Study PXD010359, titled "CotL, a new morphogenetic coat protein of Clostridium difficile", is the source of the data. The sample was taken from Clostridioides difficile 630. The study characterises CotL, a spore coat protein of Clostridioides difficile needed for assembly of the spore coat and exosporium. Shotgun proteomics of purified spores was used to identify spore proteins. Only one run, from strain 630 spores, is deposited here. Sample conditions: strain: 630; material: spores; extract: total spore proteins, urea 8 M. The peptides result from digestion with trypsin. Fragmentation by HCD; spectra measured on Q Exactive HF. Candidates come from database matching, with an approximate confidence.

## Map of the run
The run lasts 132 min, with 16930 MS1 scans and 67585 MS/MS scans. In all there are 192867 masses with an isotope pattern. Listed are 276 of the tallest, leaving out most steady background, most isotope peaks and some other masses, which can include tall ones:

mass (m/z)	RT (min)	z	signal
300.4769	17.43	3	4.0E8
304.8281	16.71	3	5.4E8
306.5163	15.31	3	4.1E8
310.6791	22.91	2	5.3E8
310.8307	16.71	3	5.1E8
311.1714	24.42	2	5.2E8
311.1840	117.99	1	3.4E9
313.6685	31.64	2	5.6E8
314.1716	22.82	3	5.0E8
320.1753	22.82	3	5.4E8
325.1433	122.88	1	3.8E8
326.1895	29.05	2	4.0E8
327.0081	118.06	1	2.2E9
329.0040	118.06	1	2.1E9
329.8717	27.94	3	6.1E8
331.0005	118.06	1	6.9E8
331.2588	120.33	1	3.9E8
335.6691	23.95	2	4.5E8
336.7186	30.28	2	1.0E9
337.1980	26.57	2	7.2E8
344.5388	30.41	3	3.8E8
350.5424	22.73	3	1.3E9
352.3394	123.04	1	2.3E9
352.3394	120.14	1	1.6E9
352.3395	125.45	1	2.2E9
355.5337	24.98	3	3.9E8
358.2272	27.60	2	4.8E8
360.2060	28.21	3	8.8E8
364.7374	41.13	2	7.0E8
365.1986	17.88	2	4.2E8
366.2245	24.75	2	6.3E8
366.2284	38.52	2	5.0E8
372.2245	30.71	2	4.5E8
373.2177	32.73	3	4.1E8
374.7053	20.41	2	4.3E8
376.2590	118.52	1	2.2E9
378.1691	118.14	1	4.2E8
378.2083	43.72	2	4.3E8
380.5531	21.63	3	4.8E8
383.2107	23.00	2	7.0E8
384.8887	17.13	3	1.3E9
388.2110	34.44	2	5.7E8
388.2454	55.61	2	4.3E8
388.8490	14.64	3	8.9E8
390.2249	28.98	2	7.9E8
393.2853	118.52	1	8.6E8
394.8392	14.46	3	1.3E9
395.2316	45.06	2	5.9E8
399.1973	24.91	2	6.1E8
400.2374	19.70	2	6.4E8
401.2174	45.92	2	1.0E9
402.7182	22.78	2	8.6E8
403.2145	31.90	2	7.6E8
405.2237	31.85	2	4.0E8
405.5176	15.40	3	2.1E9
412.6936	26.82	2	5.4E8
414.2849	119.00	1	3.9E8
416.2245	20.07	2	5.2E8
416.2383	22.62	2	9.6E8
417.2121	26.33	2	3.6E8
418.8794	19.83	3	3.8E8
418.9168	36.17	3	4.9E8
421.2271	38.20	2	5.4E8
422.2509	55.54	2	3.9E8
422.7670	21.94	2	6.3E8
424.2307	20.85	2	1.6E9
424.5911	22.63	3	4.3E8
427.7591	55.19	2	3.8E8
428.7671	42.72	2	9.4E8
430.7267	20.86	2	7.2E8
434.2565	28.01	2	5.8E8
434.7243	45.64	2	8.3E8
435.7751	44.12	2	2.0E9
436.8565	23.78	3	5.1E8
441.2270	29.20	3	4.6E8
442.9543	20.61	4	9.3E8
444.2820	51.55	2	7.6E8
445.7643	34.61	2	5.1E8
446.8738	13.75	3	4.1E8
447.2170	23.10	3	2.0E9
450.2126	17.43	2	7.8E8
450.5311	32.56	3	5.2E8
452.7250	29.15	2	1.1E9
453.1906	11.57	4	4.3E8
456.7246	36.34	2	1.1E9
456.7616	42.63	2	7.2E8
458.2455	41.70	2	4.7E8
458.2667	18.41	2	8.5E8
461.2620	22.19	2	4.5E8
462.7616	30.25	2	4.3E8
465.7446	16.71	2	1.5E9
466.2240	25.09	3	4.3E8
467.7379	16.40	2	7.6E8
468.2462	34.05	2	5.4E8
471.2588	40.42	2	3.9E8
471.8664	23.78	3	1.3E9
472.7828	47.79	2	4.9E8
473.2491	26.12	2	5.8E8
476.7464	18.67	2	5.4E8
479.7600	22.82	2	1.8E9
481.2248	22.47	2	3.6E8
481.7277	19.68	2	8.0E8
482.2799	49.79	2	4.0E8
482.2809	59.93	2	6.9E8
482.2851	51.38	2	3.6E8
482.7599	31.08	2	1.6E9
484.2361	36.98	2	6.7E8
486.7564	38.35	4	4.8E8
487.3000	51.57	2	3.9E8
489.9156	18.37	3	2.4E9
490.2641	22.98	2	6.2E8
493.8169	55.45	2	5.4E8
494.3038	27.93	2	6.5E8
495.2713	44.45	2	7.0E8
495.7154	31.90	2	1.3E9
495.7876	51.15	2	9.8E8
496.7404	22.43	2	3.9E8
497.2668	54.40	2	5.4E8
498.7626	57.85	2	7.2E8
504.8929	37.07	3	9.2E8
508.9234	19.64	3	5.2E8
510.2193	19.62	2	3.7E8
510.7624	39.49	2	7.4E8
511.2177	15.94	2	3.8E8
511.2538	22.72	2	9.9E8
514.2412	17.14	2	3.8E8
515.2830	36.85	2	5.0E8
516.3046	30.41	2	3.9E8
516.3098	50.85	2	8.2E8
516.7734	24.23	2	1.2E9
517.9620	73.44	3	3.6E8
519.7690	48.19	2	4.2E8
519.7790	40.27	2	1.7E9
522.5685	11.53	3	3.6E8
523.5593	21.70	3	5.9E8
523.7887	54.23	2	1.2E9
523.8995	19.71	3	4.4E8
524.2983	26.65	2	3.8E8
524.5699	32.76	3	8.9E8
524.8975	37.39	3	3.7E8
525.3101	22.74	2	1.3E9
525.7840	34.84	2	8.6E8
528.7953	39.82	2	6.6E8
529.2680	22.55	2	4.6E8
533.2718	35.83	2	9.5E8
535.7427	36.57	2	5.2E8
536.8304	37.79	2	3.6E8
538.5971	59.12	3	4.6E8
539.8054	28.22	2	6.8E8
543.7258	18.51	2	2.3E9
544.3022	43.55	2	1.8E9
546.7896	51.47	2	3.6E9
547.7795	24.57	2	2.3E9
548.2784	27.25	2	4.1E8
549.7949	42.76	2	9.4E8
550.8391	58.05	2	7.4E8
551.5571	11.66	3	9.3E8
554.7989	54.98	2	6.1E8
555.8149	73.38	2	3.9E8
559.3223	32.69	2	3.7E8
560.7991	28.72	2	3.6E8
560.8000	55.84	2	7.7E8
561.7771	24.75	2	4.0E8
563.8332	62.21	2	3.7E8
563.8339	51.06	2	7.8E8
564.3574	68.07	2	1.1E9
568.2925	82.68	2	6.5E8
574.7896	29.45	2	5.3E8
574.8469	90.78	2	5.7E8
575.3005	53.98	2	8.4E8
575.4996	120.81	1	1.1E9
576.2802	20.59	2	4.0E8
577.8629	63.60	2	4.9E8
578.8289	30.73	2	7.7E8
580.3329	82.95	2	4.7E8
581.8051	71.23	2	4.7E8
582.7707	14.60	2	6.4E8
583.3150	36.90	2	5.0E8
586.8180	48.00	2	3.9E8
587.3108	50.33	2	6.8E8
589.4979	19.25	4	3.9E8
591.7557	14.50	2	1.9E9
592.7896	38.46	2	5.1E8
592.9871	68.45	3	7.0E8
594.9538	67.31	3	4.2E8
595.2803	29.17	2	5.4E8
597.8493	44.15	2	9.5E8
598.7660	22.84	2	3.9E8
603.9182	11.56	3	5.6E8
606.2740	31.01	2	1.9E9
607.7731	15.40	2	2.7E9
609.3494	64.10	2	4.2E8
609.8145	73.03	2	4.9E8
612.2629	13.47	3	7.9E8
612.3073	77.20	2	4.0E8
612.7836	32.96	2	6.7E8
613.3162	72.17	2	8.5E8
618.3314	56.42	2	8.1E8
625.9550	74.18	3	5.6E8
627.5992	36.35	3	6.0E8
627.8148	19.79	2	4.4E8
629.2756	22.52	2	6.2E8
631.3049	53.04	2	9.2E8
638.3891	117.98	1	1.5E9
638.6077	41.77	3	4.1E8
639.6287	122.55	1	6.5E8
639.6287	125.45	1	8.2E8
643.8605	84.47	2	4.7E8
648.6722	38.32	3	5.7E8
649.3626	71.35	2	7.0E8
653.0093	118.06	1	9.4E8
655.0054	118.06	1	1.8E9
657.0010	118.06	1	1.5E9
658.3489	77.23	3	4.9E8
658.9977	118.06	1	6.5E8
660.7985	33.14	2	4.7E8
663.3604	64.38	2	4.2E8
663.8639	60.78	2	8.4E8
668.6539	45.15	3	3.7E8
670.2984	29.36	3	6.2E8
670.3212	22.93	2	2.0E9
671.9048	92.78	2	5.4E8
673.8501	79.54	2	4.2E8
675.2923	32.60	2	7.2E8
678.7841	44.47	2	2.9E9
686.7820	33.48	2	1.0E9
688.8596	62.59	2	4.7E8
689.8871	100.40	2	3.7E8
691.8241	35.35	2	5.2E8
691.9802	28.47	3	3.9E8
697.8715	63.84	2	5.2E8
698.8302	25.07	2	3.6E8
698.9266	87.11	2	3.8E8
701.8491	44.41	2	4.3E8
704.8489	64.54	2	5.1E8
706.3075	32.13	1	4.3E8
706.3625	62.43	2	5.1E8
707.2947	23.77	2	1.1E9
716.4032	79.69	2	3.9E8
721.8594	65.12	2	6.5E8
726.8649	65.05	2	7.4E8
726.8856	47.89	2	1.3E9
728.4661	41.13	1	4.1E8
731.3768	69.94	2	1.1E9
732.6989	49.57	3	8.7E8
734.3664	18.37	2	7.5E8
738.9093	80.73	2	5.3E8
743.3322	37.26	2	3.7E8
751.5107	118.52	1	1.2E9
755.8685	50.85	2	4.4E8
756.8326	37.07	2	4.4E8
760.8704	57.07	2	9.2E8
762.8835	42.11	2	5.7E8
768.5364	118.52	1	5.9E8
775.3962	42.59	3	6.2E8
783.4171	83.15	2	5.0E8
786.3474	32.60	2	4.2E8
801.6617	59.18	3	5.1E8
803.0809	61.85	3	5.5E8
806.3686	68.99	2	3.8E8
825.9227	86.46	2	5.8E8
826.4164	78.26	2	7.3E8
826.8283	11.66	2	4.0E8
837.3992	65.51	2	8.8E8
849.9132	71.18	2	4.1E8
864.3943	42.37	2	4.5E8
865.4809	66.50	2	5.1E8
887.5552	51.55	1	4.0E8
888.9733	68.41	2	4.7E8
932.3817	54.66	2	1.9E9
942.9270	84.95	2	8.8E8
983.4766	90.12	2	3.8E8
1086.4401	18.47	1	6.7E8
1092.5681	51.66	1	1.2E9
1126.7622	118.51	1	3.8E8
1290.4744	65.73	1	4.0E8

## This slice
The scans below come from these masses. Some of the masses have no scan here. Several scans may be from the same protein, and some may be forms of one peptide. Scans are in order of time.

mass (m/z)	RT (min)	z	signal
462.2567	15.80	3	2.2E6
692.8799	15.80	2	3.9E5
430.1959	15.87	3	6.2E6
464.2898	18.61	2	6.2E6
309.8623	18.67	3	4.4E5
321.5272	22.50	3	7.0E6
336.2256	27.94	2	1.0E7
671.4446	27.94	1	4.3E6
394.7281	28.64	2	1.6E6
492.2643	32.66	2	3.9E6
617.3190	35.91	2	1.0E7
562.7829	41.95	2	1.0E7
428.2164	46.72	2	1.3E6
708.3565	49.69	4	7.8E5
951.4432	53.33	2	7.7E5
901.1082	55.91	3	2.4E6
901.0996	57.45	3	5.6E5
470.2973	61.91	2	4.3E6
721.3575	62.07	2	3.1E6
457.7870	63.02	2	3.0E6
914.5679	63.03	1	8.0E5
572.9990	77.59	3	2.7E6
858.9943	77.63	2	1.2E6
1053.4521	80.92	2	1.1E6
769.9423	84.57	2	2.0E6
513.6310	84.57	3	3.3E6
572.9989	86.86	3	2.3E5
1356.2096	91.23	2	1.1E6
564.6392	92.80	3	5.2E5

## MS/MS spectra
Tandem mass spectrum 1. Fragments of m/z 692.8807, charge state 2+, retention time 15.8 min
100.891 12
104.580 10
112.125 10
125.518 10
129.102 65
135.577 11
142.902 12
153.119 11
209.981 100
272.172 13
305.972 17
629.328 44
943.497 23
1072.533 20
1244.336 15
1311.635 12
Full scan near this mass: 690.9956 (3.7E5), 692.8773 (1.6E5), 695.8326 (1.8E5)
Annotated peaks: 272.172 -> y2; 943.497 -> y8; 1072.533 -> y9
Assignment: KAIENVDNTKPR
Assignment confidence: 90%
Next best: none found

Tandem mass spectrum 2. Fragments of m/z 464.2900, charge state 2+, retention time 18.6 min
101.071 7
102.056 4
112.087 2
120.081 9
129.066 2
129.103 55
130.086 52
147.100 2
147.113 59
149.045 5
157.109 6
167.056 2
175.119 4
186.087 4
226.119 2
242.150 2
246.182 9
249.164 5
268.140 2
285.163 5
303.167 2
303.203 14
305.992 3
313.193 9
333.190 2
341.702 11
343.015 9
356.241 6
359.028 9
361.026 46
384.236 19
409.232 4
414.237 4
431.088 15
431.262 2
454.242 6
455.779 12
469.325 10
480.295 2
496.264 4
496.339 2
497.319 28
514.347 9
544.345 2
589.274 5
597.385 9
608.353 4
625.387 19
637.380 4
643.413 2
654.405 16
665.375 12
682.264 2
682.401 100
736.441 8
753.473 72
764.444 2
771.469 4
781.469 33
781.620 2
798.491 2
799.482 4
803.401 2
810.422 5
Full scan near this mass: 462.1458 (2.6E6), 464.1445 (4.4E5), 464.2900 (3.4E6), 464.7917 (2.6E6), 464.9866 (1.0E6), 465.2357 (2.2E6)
Annotated peaks: 147.113 -> y1; 246.182 -> y2; 303.203 -> y3; 431.262 -> y4; 544.345 -> y5; 643.413 -> y6; 771.469 -> y7; 384.236 -> b3; 497.319 -> b4; 249.164 -> b4(2+); 313.193 -> b5(2+); 682.401 -> b6; 341.702 -> b6(2+); 781.469 -> b7; 129.103 -> y1-H2O; 130.086 -> y1-NH3; 414.237 -> y4-NH3; 268.140 -> b2-NH3; 480.295 -> b4-NH3; 608.353 -> b5-NH3; 665.375 -> b6-NH3; 333.190 -> b6-NH3(2+); 764.444 -> b7-NH3; 356.241 -> a3; 469.325 -> a4; 654.405 -> a6; 753.473 -> a7; 455.779 -> precursor-NH3(2+); 186.087 -> internal QG; 242.150 -> internal LQ; 101.071 -> immonium Q; 112.087 -> immonium R-NH3
Assignment: RQVLQGVK
Assignment confidence: 99%
Next best: none found

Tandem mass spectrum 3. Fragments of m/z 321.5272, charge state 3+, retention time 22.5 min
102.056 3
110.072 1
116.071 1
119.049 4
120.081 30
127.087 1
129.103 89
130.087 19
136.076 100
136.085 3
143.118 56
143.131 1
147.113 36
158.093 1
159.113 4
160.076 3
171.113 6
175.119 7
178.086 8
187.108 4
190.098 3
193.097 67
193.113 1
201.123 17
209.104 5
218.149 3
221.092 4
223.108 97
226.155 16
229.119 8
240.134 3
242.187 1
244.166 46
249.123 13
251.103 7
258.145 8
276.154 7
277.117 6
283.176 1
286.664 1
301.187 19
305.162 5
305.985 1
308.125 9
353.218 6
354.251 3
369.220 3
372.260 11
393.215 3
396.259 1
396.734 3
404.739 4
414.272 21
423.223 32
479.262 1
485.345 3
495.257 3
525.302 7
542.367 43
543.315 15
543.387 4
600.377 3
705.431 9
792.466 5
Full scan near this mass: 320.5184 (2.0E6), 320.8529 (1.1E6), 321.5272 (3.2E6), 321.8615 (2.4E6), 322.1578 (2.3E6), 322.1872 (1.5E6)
Annotated peaks: 147.113 -> y1; 244.166 -> y2; 372.260 -> y3; 485.345 -> y4; 542.367 -> y5; 705.431 -> y6; 353.218 -> y6(2+); 792.466 -> y7; 396.734 -> y7(2+); 171.113 -> b2; 258.145 -> b3; 129.103 -> y1-H2O; 130.087 -> y1-NH3; 226.155 -> y2-H2O; 354.251 -> y3-H2O; 240.134 -> b3-H2O; 143.118 -> a2; 308.125 -> internal SYG; 396.259 -> internal GIKP; 136.076 -> immonium Y
Assignment: AVSYGIKPK
Assignment confidence: 99%
Next best: none found

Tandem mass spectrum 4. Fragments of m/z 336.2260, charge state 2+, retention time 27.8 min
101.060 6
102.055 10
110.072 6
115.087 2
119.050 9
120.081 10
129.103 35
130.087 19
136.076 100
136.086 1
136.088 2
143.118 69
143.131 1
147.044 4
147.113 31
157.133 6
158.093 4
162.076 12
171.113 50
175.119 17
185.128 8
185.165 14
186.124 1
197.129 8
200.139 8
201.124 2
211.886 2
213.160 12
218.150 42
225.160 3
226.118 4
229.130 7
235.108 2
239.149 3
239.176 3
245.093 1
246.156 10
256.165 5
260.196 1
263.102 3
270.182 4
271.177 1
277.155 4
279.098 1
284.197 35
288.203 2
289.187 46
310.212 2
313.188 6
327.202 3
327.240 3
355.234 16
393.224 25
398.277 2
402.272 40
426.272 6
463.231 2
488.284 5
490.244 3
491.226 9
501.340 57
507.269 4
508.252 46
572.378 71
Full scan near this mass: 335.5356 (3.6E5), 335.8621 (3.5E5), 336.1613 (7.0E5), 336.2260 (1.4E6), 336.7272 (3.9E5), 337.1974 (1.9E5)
Annotated peaks: 147.113 -> y1; 218.150 -> y2; 289.187 -> y3; 402.272 -> y4; 501.340 -> y5; 572.378 -> y6; 171.113 -> b2; 270.182 -> b3; 129.103 -> y1-H2O; 130.087 -> y1-NH3; 200.139 -> y2-H2O; 201.124 -> y2-NH3; 271.177 -> y3-H2O; 143.118 -> a2; 157.133 -> internal LA-CO; 185.128 -> internal LA; 185.165 -> internal VL-CO; 213.160 -> internal VL; 256.165 -> internal LAA; 284.197 -> internal AVL; 355.234 -> internal AVLA
Assignment: VAVLAAK
Assignment confidence: 99%
Next best: none found

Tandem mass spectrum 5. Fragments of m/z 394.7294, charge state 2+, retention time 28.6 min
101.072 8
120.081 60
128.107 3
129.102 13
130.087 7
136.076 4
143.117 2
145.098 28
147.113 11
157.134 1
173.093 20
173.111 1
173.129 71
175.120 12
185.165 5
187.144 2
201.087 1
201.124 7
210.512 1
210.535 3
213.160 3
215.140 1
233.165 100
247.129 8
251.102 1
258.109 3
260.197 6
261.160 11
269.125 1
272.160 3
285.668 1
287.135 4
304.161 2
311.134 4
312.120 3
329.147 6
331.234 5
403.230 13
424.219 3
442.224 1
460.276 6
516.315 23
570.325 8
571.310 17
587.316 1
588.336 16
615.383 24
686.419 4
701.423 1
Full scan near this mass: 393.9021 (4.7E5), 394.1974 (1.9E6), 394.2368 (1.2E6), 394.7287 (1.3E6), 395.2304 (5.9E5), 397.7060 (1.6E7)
Annotated peaks: 147.113 -> y1; 260.197 -> y2; 331.234 -> y3; 460.276 -> y4; 588.336 -> y5; 701.423 -> y6; 201.124 -> b2; 129.102 -> y1-H2O; 130.087 -> y1-NH3; 570.325 -> y5-H2O; 571.310 -> y5-NH3; 285.668 -> y5-H2O(2+); 173.129 -> a2; 311.134 -> internal QEA-H2O; 329.147 -> internal QEA; 101.072 -> immonium Q
Assignment: SLQEALK
Assignment confidence: 98%
Next best: none found

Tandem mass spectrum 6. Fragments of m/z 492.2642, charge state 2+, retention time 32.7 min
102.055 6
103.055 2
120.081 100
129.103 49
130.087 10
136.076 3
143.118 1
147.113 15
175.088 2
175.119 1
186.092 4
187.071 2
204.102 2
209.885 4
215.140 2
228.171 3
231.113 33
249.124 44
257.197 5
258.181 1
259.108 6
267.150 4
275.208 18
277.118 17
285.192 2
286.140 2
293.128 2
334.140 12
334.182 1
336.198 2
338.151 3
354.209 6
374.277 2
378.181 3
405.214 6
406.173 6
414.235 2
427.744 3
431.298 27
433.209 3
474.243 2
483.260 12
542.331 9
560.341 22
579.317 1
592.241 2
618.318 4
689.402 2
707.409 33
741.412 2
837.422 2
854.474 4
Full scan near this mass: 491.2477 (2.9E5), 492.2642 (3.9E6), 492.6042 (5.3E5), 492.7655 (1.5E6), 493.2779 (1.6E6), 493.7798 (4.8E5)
Annotated peaks: 147.113 -> y1; 275.208 -> y2; 374.277 -> y3; 431.298 -> y4; 560.341 -> y5; 707.409 -> y6; 354.209 -> y6(2+); 854.474 -> y7; 427.744 -> y7(2+); 277.118 -> b2; 837.422 -> b7; 129.103 -> y1-H2O; 130.087 -> y1-NH3; 257.197 -> y2-H2O; 258.181 -> y2-NH3; 542.331 -> y5-H2O; 689.402 -> y6-H2O; 259.108 -> b2-H2O; 406.173 -> b3-H2O; 592.241 -> b5-H2O; 102.055 -> a1; 249.124 -> a2; 483.260 -> precursor-H2O(2+); 187.071 -> internal EG; 228.171 -> internal VK; 285.192 -> internal GVK; 286.140 -> internal EGV; 334.140 -> internal FEG; 414.235 -> internal EGVK; 433.209 -> internal FEGV; 120.081 -> immonium F
Assignment: EFFEGVKK
Assignment confidence: 99%
Next best: none found

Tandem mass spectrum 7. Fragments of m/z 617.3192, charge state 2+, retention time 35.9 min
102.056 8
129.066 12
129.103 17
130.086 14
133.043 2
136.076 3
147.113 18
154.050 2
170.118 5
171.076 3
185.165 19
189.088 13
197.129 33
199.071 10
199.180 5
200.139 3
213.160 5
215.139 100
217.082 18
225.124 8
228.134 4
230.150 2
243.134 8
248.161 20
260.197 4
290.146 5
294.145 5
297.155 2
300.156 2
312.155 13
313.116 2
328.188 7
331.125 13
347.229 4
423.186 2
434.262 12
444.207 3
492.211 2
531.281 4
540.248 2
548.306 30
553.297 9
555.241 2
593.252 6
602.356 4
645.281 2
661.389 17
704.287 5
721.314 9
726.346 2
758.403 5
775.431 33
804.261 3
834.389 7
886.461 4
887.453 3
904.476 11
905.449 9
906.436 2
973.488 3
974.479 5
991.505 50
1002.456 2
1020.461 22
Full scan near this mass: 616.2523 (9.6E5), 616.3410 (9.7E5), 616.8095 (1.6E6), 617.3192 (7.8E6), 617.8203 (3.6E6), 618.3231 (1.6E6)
Annotated peaks: 147.113 -> y1; 248.161 -> y2; 347.229 -> y3; 434.262 -> y4; 548.306 -> y5; 661.389 -> y6; 775.431 -> y7; 904.476 -> y8; 991.505 -> y9; 243.134 -> b2; 129.103 -> y1-H2O; 130.086 -> y1-NH3; 230.150 -> y2-H2O; 531.281 -> y5-NH3; 758.403 -> y7-NH3; 886.461 -> y8-H2O; 887.453 -> y8-NH3; 973.488 -> y9-H2O; 974.479 -> y9-NH3; 225.124 -> b2-H2O; 312.155 -> b3-H2O; 555.241 -> b5-H2O; 102.056 -> a1; 215.139 -> a2; 189.088 -> internal SE-CO; 199.071 -> internal SE-H2O; 200.139 -> internal NI-CO; 217.082 -> internal SE; 228.134 -> internal NI; 313.116 -> internal SEN-H2O; 331.125 -> internal SEN; 444.207 -> internal ISEN
Assignment: EISENINSVTK
Assignment confidence: 99%
Next best: none found

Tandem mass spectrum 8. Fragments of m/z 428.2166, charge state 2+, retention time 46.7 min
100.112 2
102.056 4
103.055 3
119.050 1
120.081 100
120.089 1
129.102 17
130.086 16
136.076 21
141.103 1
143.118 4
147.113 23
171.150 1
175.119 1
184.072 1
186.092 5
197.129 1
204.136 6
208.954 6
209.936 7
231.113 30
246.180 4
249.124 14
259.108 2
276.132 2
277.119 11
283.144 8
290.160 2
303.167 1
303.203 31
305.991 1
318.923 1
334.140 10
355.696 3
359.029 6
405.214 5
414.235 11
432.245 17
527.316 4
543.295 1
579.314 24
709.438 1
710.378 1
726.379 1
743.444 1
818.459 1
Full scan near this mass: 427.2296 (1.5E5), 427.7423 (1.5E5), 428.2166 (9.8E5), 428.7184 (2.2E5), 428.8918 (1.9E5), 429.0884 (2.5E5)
Relative to scan 6, the neutral mass is about 128.10 Da lighter. Recurring here: that scan's b2 and y1. Shifted by that mass, divided by the ion's charge: scan 6's y3 to 246.180 (y2 here), y4 to 303.203 (y3 here), y5 to 432.245 (y4 here), y6 to 579.314 (y5 here), y6(2+) to 290.160 (y5(2+) here).
Annotated peaks: 147.113 -> y1; 246.180 -> y2; 303.203 -> y3; 432.245 -> y4; 579.314 -> y5; 290.160 -> y5(2+); 726.379 -> y6; 277.119 -> b2; 129.102 -> y1-H2O; 130.086 -> y1-NH3; 414.235 -> y4-H2O; 259.108 -> b2-H2O; 102.056 -> a1; 249.124 -> a2; 334.140 -> internal FEG; 120.081 -> immonium F
Assignment: EFFEGVK
Assignment confidence: 99%
Next best: none found

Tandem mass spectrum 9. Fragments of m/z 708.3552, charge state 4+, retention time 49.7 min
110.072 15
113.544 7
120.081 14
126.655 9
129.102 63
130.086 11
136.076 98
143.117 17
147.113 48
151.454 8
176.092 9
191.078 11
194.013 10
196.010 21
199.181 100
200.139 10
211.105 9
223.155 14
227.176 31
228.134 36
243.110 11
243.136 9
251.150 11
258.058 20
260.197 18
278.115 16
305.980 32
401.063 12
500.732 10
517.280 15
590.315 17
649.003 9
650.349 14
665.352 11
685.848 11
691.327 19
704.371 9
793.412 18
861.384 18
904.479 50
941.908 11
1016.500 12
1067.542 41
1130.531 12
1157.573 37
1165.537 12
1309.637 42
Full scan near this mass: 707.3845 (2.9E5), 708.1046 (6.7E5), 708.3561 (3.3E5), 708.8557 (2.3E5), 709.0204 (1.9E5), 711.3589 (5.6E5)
Annotated peaks: 147.113 -> y1; 590.315 -> y5; 904.479 -> y8; 1067.542 -> y9; 1309.637 -> y11; 793.412 -> y13(2+); 227.176 -> b2; 1016.500 -> b9; 129.102 -> y1-H2O; 130.086 -> y1-NH3; 199.181 -> a2; 200.139 -> internal LN-CO; 228.134 -> internal LN; 243.110 -> internal NQ; 278.115 -> internal NY; 136.076 -> immonium Y
Assignment: ILNNTDKGC(cam)INYINQYSNINNSKK isolated at M+2
Assignment confidence: 65%
Next best: ILNN(deam)TDKGC(cam)INYINQYSNINNSKK isolated at M+1 (10%); ILN(deam)NTDKGC(cam)INYINQYSNINNSKK isolated at M+1 (10%); ILNNTDKGC(cam)IN(deam)YINQYSNINNSKK isolated at M+1 (5%)

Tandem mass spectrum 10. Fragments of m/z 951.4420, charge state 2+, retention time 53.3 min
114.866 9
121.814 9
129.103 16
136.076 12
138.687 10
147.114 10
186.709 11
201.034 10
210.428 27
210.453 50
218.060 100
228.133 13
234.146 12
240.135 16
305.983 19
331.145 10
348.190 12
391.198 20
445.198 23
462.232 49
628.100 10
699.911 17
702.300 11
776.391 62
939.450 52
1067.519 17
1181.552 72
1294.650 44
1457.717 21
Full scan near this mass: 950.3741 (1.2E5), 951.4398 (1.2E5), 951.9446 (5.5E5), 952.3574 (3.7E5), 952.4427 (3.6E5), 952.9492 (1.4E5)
Annotated peaks: 147.114 -> y1; 234.146 -> y2; 348.190 -> y3; 462.232 -> y4; 776.391 -> y7; 939.450 -> y8; 1067.519 -> y9; 1181.552 -> y10; 1294.650 -> y11; 1457.717 -> y12; 218.060 -> b2; 331.145 -> b3; 129.103 -> y1-H2O; 391.198 -> internal INY; 136.076 -> immonium Y
Assignment: GC(cam)INYINQYSNINNSK
Assignment confidence: 99%
Next best: none found

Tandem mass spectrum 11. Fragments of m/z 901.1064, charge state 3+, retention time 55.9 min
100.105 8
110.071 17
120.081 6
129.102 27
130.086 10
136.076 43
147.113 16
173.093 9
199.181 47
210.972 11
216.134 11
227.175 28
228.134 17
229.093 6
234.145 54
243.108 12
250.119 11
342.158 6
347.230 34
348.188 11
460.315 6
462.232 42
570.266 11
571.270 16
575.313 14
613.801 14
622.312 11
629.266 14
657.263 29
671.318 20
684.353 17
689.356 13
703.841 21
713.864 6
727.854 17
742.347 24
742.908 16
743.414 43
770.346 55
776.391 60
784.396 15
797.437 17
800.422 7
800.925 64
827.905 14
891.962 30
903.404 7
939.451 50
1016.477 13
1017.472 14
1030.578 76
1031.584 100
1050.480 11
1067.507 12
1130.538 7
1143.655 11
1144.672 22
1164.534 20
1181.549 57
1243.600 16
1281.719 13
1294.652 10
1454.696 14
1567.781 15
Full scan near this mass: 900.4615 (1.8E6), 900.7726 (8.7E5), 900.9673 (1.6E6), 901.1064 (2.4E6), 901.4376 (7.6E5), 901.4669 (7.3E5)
Annotated peaks: 147.113 -> y1; 234.145 -> y2; 348.188 -> y3; 462.232 -> y4; 575.313 -> y5; 689.356 -> y6; 776.391 -> y7; 939.451 -> y8; 1067.507 -> y9; 1181.549 -> y10; 1294.652 -> y11; 227.175 -> b2; 1016.477 -> b9; 1243.600 -> b11; 622.312 -> b11(2+); 703.841 -> b12(2+); 129.102 -> y1-H2O; 130.086 -> y1-NH3; 216.134 -> y2-H2O; 1050.480 -> y9-NH3; 1164.534 -> y10-NH3; 613.801 -> b11-NH3(2+); 199.181 -> a2; 228.134 -> internal LN; 229.093 -> internal NN; 243.108 -> internal NQ; 136.076 -> immonium Y; 1017.472 -> b9 iso1
Assignment: ILNNTDKGC(cam)INYINQYSNINNSK isolated at M+1
Assignment confidence: 99%
Next best: none found

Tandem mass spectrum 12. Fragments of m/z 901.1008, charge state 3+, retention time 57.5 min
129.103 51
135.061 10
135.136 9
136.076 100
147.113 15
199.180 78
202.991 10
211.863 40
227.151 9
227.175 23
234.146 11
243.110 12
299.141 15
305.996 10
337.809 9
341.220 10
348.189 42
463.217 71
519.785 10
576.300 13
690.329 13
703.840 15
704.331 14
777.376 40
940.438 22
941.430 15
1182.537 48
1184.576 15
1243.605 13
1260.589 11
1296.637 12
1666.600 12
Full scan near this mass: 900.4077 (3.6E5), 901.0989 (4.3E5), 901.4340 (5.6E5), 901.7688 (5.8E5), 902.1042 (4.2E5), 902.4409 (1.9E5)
Against scan 10, this peptide measures about 799.41 Da heavier. Recurring here: scan 10's y1, y2 and y3.
Annotated peaks: 147.113 -> y1; 234.146 -> y2; 348.189 -> y3; 463.217 -> y4; 576.300 -> y5; 777.376 -> y7; 940.438 -> y8; 1182.537 -> y10; 227.175 -> b2; 341.220 -> b3; 1243.605 -> b11; 703.840 -> b12(2+); 129.103 -> y1-H2O; 199.180 -> a2; 243.110 -> internal NQ; 136.076 -> immonium Y
Assignment: ILNNTDKGC(cam)INYINQYSNIN(deam)NSK
Assignment confidence: 95%
Next best: none found

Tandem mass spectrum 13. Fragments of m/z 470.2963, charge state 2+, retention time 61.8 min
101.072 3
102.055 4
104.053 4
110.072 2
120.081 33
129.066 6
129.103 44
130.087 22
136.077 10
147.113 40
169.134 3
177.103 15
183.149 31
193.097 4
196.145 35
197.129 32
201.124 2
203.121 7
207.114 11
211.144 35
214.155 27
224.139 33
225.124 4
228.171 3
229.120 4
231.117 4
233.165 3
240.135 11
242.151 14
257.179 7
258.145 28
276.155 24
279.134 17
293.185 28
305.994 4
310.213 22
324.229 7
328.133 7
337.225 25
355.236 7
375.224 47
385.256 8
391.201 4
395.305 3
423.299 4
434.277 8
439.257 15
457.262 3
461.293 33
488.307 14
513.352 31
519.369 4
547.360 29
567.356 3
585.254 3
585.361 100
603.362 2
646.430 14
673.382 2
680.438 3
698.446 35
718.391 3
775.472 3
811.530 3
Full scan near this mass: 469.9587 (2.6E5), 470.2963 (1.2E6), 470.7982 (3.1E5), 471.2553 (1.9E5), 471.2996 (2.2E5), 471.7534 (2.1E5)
Annotated peaks: 147.113 -> y1; 276.155 -> y2; 375.224 -> y3; 488.307 -> y4; 585.361 -> y5; 293.185 -> y5(2+); 698.446 -> y6; 811.530 -> y7; 242.151 -> b2; 355.236 -> b3; 129.103 -> y1-H2O; 130.087 -> y1-NH3; 258.145 -> y2-H2O; 567.356 -> y5-H2O; 680.438 -> y6-H2O; 224.139 -> b2-H2O; 225.124 -> b2-NH3; 337.225 -> b3-H2O; 434.277 -> b4-H2O; 547.360 -> b5-H2O; 646.430 -> b6-H2O; 775.472 -> b7-H2O; 101.072 -> a1; 214.155 -> a2; 461.293 -> precursor-H2O(2+); 183.149 -> internal LP-CO; 201.124 -> internal VE-CO; 211.144 -> internal LP; 229.120 -> internal VE; 310.213 -> internal PIV; 324.229 -> internal LLP; 423.299 -> internal LPIV; 439.257 -> internal PIVE; 102.055 -> immonium E
Assignment: QLLPIVEK
Assignment confidence: 99%
Next best: none found

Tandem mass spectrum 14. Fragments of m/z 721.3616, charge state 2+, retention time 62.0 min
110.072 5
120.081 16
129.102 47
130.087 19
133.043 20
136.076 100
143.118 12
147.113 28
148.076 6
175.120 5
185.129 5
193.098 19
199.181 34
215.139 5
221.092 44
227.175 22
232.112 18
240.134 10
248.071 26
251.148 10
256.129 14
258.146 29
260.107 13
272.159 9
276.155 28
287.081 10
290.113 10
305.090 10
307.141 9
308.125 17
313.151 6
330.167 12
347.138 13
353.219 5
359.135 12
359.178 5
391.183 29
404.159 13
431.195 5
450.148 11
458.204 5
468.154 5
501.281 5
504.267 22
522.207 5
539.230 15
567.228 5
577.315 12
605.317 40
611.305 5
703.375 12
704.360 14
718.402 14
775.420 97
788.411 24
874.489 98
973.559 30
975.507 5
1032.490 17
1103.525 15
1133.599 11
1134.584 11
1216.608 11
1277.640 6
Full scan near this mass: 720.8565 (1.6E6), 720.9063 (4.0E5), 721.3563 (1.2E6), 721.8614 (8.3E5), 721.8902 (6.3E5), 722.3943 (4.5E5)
Annotated peaks: 147.113 -> y1; 276.155 -> y2; 391.183 -> y3; 504.267 -> y4; 605.317 -> y5; 718.402 -> y6; 775.420 -> y7; 874.489 -> y8; 973.559 -> y9; 1133.599 -> y10; 1277.640 -> y12; 221.092 -> b2; 308.125 -> b3; 468.154 -> b4; 567.228 -> b5; 129.102 -> y1-H2O; 130.087 -> y1-NH3; 258.146 -> y2-H2O; 290.113 -> b3-H2O; 450.148 -> b4-H2O; 193.098 -> a2; 539.230 -> a5; 215.139 -> internal LT; 232.112 -> internal C(cam)V-CO; 248.071 -> internal SC(cam); 260.107 -> internal C(cam)V; 272.159 -> internal GLT; 287.081 -> internal GSC(cam)-H2O; 305.090 -> internal GSC(cam); 330.167 -> internal TLD; 347.138 -> internal SC(cam)V; 359.178 -> internal C(cam)VV; 404.159 -> internal GSC(cam)V; 133.043 -> immonium C(cam); 136.076 -> immonium Y
Assignment: YGSC(cam)VVGLTLDEK isolated at M+1
Assignment confidence: 90%
Next best: none found

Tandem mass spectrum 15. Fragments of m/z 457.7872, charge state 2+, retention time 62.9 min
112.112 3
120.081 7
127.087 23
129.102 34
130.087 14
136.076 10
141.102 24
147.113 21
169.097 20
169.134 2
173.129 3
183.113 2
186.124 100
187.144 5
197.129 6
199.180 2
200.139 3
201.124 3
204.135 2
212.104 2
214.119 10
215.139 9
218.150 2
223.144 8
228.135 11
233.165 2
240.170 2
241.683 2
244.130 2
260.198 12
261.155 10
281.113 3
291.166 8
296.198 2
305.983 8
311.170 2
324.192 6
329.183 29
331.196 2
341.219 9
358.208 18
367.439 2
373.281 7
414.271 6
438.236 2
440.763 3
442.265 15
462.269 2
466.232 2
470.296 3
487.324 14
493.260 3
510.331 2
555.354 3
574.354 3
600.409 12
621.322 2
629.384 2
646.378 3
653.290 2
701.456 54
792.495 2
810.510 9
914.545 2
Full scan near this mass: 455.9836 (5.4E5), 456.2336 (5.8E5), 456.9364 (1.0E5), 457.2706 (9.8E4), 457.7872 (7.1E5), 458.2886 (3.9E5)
Annotated peaks: 147.113 -> y1; 260.198 -> y2; 373.281 -> y3; 487.324 -> y4; 600.409 -> y5; 701.456 -> y6; 214.119 -> b2; 129.102 -> y1-H2O; 130.087 -> y1-NH3; 470.296 -> y4-NH3; 186.124 -> a2; 173.129 -> internal VT-CO; 183.113 -> internal VT-H2O; 187.144 -> internal TL-CO; 197.129 -> internal TL-H2O; 200.139 -> internal LN-CO; 201.124 -> internal VT; 215.139 -> internal TL; 228.135 -> internal LN; 311.170 -> internal TLN-H2O; 329.183 -> internal TLN; 341.219 -> internal LNL; 442.265 -> internal TLNL
Assignment: NVTLNLLK
Assignment confidence: 99%
Next best: none found

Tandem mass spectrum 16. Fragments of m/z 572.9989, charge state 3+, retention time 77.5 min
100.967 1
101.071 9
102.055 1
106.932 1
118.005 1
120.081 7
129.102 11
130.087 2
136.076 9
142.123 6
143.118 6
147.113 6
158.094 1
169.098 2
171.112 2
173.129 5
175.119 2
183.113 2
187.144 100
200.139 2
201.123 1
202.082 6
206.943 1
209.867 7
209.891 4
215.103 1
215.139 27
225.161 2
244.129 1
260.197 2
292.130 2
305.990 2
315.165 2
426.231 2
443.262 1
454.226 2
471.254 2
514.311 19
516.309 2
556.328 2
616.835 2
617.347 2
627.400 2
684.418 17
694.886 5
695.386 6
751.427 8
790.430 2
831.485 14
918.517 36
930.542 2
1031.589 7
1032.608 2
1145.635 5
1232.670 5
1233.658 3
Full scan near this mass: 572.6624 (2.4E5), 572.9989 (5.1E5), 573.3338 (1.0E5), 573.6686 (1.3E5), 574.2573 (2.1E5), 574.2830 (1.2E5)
Annotated peaks: 147.113 -> y1; 514.311 -> y4; 627.400 -> y5; 684.418 -> y6; 831.485 -> y7; 918.517 -> y8; 1031.589 -> y9; 516.309 -> y9(2+); 1145.635 -> y10; 1232.670 -> y11; 616.835 -> y11(2+); 694.886 -> y13(2+); 751.427 -> y14(2+); 215.139 -> b2; 129.102 -> y1-H2O; 130.087 -> y1-NH3; 187.144 -> a2; 143.118 -> internal LG-CO; 171.112 -> internal LG; 173.129 -> internal IS-CO; 183.113 -> internal IS-H2O; 201.123 -> internal IS; 202.082 -> internal SN; 244.129 -> internal GVS; 292.130 -> internal SFG; 315.165 -> internal SNI; 120.081 -> immonium F; 695.386 -> y13(2+) iso1
Assignment: TILGVSNISFGLPNRK isolated at M+1
Assignment confidence: 99%
Next best: none found

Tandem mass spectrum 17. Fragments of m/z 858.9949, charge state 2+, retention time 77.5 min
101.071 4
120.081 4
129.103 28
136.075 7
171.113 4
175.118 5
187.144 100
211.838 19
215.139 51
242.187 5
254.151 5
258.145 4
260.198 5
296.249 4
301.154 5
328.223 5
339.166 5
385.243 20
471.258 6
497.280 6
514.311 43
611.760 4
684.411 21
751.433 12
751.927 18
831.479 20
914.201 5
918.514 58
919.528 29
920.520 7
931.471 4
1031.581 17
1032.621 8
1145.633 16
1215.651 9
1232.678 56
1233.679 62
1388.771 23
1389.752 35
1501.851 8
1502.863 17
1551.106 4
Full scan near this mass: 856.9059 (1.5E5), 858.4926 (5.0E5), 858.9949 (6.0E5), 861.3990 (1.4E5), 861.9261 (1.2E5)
Annotated peaks: 514.311 -> y4; 684.411 -> y6; 831.479 -> y7; 918.514 -> y8; 1031.581 -> y9; 1145.633 -> y10; 1232.678 -> y11; 1388.771 -> y13; 1501.851 -> y14; 751.433 -> y14(2+); 215.139 -> b2; 328.223 -> b3; 385.243 -> b4; 129.103 -> y1-H2O; 497.280 -> y4-NH3; 1215.651 -> y11-NH3; 187.144 -> a2; 171.113 -> internal LG; 120.081 -> immonium F; 1233.679 -> y11 iso1; 1502.863 -> y14 iso1
Assignment: TILGVSNISFGLPNRK isolated at M+1
Assignment confidence: 99%
Next best: none found

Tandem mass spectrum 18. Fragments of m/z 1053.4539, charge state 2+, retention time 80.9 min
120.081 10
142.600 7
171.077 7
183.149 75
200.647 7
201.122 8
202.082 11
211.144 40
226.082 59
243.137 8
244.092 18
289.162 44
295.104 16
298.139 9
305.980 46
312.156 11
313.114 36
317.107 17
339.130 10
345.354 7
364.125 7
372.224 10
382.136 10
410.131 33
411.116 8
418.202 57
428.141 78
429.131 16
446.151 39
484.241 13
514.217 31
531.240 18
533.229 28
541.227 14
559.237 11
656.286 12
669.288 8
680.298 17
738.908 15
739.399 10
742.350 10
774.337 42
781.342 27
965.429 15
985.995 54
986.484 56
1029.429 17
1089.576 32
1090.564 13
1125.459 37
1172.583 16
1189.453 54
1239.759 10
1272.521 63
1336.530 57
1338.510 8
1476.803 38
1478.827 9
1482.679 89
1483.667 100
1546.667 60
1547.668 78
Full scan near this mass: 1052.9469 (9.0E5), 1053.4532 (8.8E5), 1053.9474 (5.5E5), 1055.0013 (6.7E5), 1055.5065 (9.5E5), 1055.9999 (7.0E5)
Annotated peaks: 289.162 -> y3; 418.202 -> y4; 533.229 -> y5; 680.298 -> y6; 781.342 -> y7; 1029.429 -> y9; 1189.453 -> y10; 1336.530 -> y11; 1546.667 -> y13; 244.092 -> b2; 446.151 -> b4; 559.237 -> b5; 656.286 -> b6; 965.429 -> y9-CH4SO; 1125.459 -> y10-CH4SO; 1272.521 -> y11-CH4SO; 226.082 -> b2-H2O; 313.114 -> b3-H2O; 428.141 -> b4-H2O; 541.227 -> b5-H2O; 531.240 -> a5; 317.107 -> internal NSD; 120.081 -> immonium F; 1547.668 -> y13 iso1
Assignment: ENSDLPIFC(cam)TM(ox)TFDEGGR isolated at M+1
Assignment confidence: 99%
Next best: none found

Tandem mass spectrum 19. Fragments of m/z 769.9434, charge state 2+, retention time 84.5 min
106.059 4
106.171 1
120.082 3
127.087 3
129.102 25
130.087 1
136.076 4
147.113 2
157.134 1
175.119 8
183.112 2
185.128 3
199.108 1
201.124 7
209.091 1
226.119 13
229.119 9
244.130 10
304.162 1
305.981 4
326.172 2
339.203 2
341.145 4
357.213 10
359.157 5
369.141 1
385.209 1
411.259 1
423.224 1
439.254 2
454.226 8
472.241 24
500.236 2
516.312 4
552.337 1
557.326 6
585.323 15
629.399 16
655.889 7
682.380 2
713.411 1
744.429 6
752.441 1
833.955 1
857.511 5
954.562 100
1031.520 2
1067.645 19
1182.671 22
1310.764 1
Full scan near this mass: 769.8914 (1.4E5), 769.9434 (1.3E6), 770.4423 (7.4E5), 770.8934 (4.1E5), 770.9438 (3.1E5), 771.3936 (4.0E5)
Annotated peaks: 175.119 -> y1; 304.162 -> y2; 516.312 -> y4; 629.399 -> y5; 744.429 -> y6; 857.511 -> y7; 954.562 -> y8; 1067.645 -> y9; 1182.671 -> y10; 1310.764 -> y11; 655.889 -> y11(2+); 229.119 -> b2; 357.213 -> b3; 472.241 -> b4; 585.323 -> b5; 682.380 -> b6; 339.203 -> b3-H2O; 454.226 -> b4-H2O; 201.124 -> a2; 557.326 -> a5; 244.130 -> internal DK; 326.172 -> internal DLP; 359.157 -> internal DKD; 439.254 -> internal DLPL; 552.337 -> internal PLDIL
Assignment: IDKDLPLDILVER
Assignment confidence: 99%
Next best: none found

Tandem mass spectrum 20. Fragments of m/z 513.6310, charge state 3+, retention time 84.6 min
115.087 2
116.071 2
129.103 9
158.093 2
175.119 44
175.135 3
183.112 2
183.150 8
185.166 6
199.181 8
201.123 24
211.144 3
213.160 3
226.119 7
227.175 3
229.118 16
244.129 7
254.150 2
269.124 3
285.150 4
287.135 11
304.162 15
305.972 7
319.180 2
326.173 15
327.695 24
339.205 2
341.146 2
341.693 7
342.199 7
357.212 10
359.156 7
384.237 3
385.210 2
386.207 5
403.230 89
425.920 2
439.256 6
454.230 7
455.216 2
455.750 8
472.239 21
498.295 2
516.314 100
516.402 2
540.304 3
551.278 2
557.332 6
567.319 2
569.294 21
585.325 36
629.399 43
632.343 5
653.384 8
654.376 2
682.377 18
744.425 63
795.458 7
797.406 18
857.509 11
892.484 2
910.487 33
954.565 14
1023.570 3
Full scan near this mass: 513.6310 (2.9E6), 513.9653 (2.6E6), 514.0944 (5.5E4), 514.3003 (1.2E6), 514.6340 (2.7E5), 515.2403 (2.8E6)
The same neutral mass as scan 19, at another charge and at about the same time. Shared peaks include scan 19's b6, y1, y2, y4, y5, y6, y7 and y8.
Annotated peaks: 175.119 -> y1; 304.162 -> y2; 403.230 -> y3; 516.314 -> y4; 629.399 -> y5; 744.425 -> y6; 857.509 -> y7; 954.565 -> y8; 229.118 -> b2; 357.212 -> b3; 472.239 -> b4; 585.325 -> b5; 682.377 -> b6; 341.693 -> b6(2+); 795.458 -> b7; 910.487 -> b8; 455.750 -> b8(2+); 1023.570 -> b9; 158.093 -> y1-NH3; 287.135 -> y2-NH3; 386.207 -> y3-NH3; 339.205 -> b3-H2O; 454.230 -> b4-H2O; 455.216 -> b4-NH3; 567.319 -> b5-H2O; 892.484 -> b8-H2O; 201.123 -> a2; 557.332 -> a5; 183.150 -> internal LP-CO; 185.166 -> internal LV-CO; 199.181 -> internal IL-CO; 211.144 -> internal LP; 213.160 -> internal LV; 227.175 -> internal IL; 244.129 -> internal DK; 326.173 -> internal DLP; 359.156 -> internal DKD; 439.256 -> internal DLPL
Assignment: IDKDLPLDILVER
Assignment confidence: 99%
Next best: none found

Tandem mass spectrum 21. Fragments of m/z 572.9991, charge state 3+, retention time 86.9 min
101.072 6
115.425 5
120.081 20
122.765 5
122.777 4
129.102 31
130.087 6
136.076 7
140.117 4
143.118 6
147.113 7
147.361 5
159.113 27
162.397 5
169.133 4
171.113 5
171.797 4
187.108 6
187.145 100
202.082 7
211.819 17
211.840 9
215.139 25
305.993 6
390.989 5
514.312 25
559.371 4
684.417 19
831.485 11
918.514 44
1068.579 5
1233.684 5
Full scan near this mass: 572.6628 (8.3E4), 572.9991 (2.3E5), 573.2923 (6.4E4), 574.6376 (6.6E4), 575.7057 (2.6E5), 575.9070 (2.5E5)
Annotated peaks: 147.113 -> y1; 514.312 -> y4; 684.417 -> y6; 831.485 -> y7; 918.514 -> y8; 215.139 -> b2; 129.102 -> y1-H2O; 130.087 -> y1-NH3; 187.145 -> a2; 143.118 -> internal LG-CO; 159.113 -> internal VS-CO; 171.113 -> internal LG; 187.108 -> internal VS; 202.082 -> internal SN; 120.081 -> immonium F
Assignment: TILGVSNISFGLPNRK isolated at M+1
Assignment confidence: 90%
Next best: none found

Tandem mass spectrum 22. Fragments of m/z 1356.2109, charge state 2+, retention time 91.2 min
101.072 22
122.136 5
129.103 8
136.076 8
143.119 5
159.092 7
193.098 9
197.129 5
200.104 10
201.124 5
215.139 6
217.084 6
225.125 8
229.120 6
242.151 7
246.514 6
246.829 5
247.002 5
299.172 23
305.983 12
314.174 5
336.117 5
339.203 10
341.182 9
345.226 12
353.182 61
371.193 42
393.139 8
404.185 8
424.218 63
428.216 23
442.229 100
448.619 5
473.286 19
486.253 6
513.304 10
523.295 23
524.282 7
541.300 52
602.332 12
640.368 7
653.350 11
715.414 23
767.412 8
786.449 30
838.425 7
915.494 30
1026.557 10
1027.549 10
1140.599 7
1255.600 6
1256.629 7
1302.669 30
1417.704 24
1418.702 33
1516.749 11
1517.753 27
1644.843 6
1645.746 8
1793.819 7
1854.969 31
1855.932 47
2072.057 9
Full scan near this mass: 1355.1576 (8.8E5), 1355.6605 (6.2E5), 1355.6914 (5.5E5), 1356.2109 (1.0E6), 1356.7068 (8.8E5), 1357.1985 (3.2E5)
Annotated peaks: 345.226 -> y3; 473.286 -> y4; 602.332 -> y5; 715.414 -> y6; 786.449 -> y7; 915.494 -> y8; 1302.669 -> y12; 1417.704 -> y13; 1854.969 -> y17; 371.193 -> b3; 442.229 -> b4; 541.300 -> b5; 640.368 -> b6; 225.125 -> b2-H2O; 353.182 -> b3-H2O; 424.218 -> b4-H2O; 523.295 -> b5-H2O; 215.139 -> a2; 513.304 -> a5; 200.104 -> internal QA; 201.124 -> internal VE-CO; 217.084 -> internal DT; 229.120 -> internal VE; 242.151 -> internal IQ; 299.172 -> internal QAV; 314.174 -> internal VVD; 339.203 -> internal PLQ; 428.216 -> internal LEQG; 101.072 -> immonium Q; 1418.702 -> y13 iso1
Assignment: EIQAVVDTPLQVDSSNVEALEQGLR isolated at M+1
Assignment confidence: 90%
Next best: none found

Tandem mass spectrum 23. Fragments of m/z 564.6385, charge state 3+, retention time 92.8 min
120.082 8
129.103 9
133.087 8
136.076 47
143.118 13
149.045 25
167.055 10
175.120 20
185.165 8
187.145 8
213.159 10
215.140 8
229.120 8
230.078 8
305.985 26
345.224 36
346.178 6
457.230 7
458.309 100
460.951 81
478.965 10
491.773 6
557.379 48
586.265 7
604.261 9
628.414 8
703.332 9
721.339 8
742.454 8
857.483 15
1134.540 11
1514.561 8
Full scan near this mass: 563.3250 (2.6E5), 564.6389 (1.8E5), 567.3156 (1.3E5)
Annotated peaks: 175.120 -> y1; 345.224 -> y3; 458.309 -> y4; 557.379 -> y5; 628.414 -> y6; 742.454 -> y7; 857.483 -> y8; 721.339 -> b6; 1134.540 -> b10; 346.178 -> b3-H2O; 604.261 -> b5-H2O; 703.332 -> b6-H2O; 185.165 -> internal VI-CO; 213.159 -> internal VI; 229.120 -> internal VE; 230.078 -> internal DN; 457.230 -> internal VEEV; 136.076 -> immonium Y
Assignment: YTVEEVIDNAVLVAR isolated at M+1
Assignment confidence: 99%
Next best: none found

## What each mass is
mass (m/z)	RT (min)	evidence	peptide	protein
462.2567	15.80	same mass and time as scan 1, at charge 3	KAIENVDNTKPR	Methionine synthase (Q181J6)
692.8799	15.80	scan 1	KAIENVDNTKPR	Methionine synthase (Q181J6)
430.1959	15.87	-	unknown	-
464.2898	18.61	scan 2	RQVLQGVK	Methionine synthase (Q181J6)
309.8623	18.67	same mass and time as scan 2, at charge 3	RQVLQGVK	Methionine synthase (Q181J6)
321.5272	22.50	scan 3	AVSYGIKPK	Methionine synthase (Q181J6)
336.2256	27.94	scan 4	VAVLAAK	Methionine synthase (Q181J6)
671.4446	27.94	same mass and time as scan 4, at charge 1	VAVLAAK	Methionine synthase (Q181J6)
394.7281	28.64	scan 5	SLQEALK	Methionine synthase (Q181J6)
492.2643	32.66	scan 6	EFFEGVKK	Methionine synthase (Q181J6)
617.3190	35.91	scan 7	EISENINSVTK	Methionine synthase (Q181J6)
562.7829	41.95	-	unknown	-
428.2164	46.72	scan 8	EFFEGVK	Methionine synthase (Q181J6)
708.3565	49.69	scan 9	ILNNTDKGC(cam)INYINQYSNINNSKK isolated at M+2 (uncertain)	Methionine synthase (Q181J6)
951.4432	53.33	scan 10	GC(cam)INYINQYSNINNSK	Methionine synthase (Q181J6)
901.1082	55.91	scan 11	ILNNTDKGC(cam)INYINQYSNINNSK isolated at M+1	Methionine synthase (Q181J6)
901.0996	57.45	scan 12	ILNNTDKGC(cam)INYINQYSNIN(deam)NSK	Methionine synthase (Q181J6)
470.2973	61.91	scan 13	QLLPIVEK	Methionine synthase (Q181J6)
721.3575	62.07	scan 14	YGSC(cam)VVGLTLDEK isolated at M+1	Methionine synthase (Q181J6)
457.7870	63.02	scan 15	NVTLNLLK	Methionine synthase (Q181J6)
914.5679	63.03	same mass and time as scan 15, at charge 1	NVTLNLLK	Methionine synthase (Q181J6)
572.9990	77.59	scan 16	TILGVSNISFGLPNRK isolated at M+1	Methionine synthase (Q181J6)
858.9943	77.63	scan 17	TILGVSNISFGLPNRK isolated at M+1	Methionine synthase (Q181J6)
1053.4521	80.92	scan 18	ENSDLPIFC(cam)TM(ox)TFDEGGR isolated at M+1	Methionine synthase (Q181J6)
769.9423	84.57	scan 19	IDKDLPLDILVER	Methionine synthase (Q181J6)
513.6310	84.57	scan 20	IDKDLPLDILVER	Methionine synthase (Q181J6)
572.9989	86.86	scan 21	TILGVSNISFGLPNRK isolated at M+1	Methionine synthase (Q181J6)
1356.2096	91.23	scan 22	EIQAVVDTPLQVDSSNVEALEQGLR isolated at M+1	Methionine synthase (Q181J6)
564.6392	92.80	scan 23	YTVEEVIDNAVLVAR isolated at M+1	Methionine synthase (Q181J6)

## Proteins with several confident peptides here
- Scans 1, 2, 3, 4, 5, 6, 7, 8, 9, 10, 11, 12, 13, 14, 15, 16, 17, 18, 19, 20, 21, 22 and 23: 19 peptides of Methionine synthase (CD630_35960, Q181J6). These scans cover residues 75-101, 131-138, 157-181, 213-220, 253-260, 282-292, 329-335, 378-402, 430-442, 462-470, 505-520, 556-579, 586-598 and 606-613 of its 793 residues.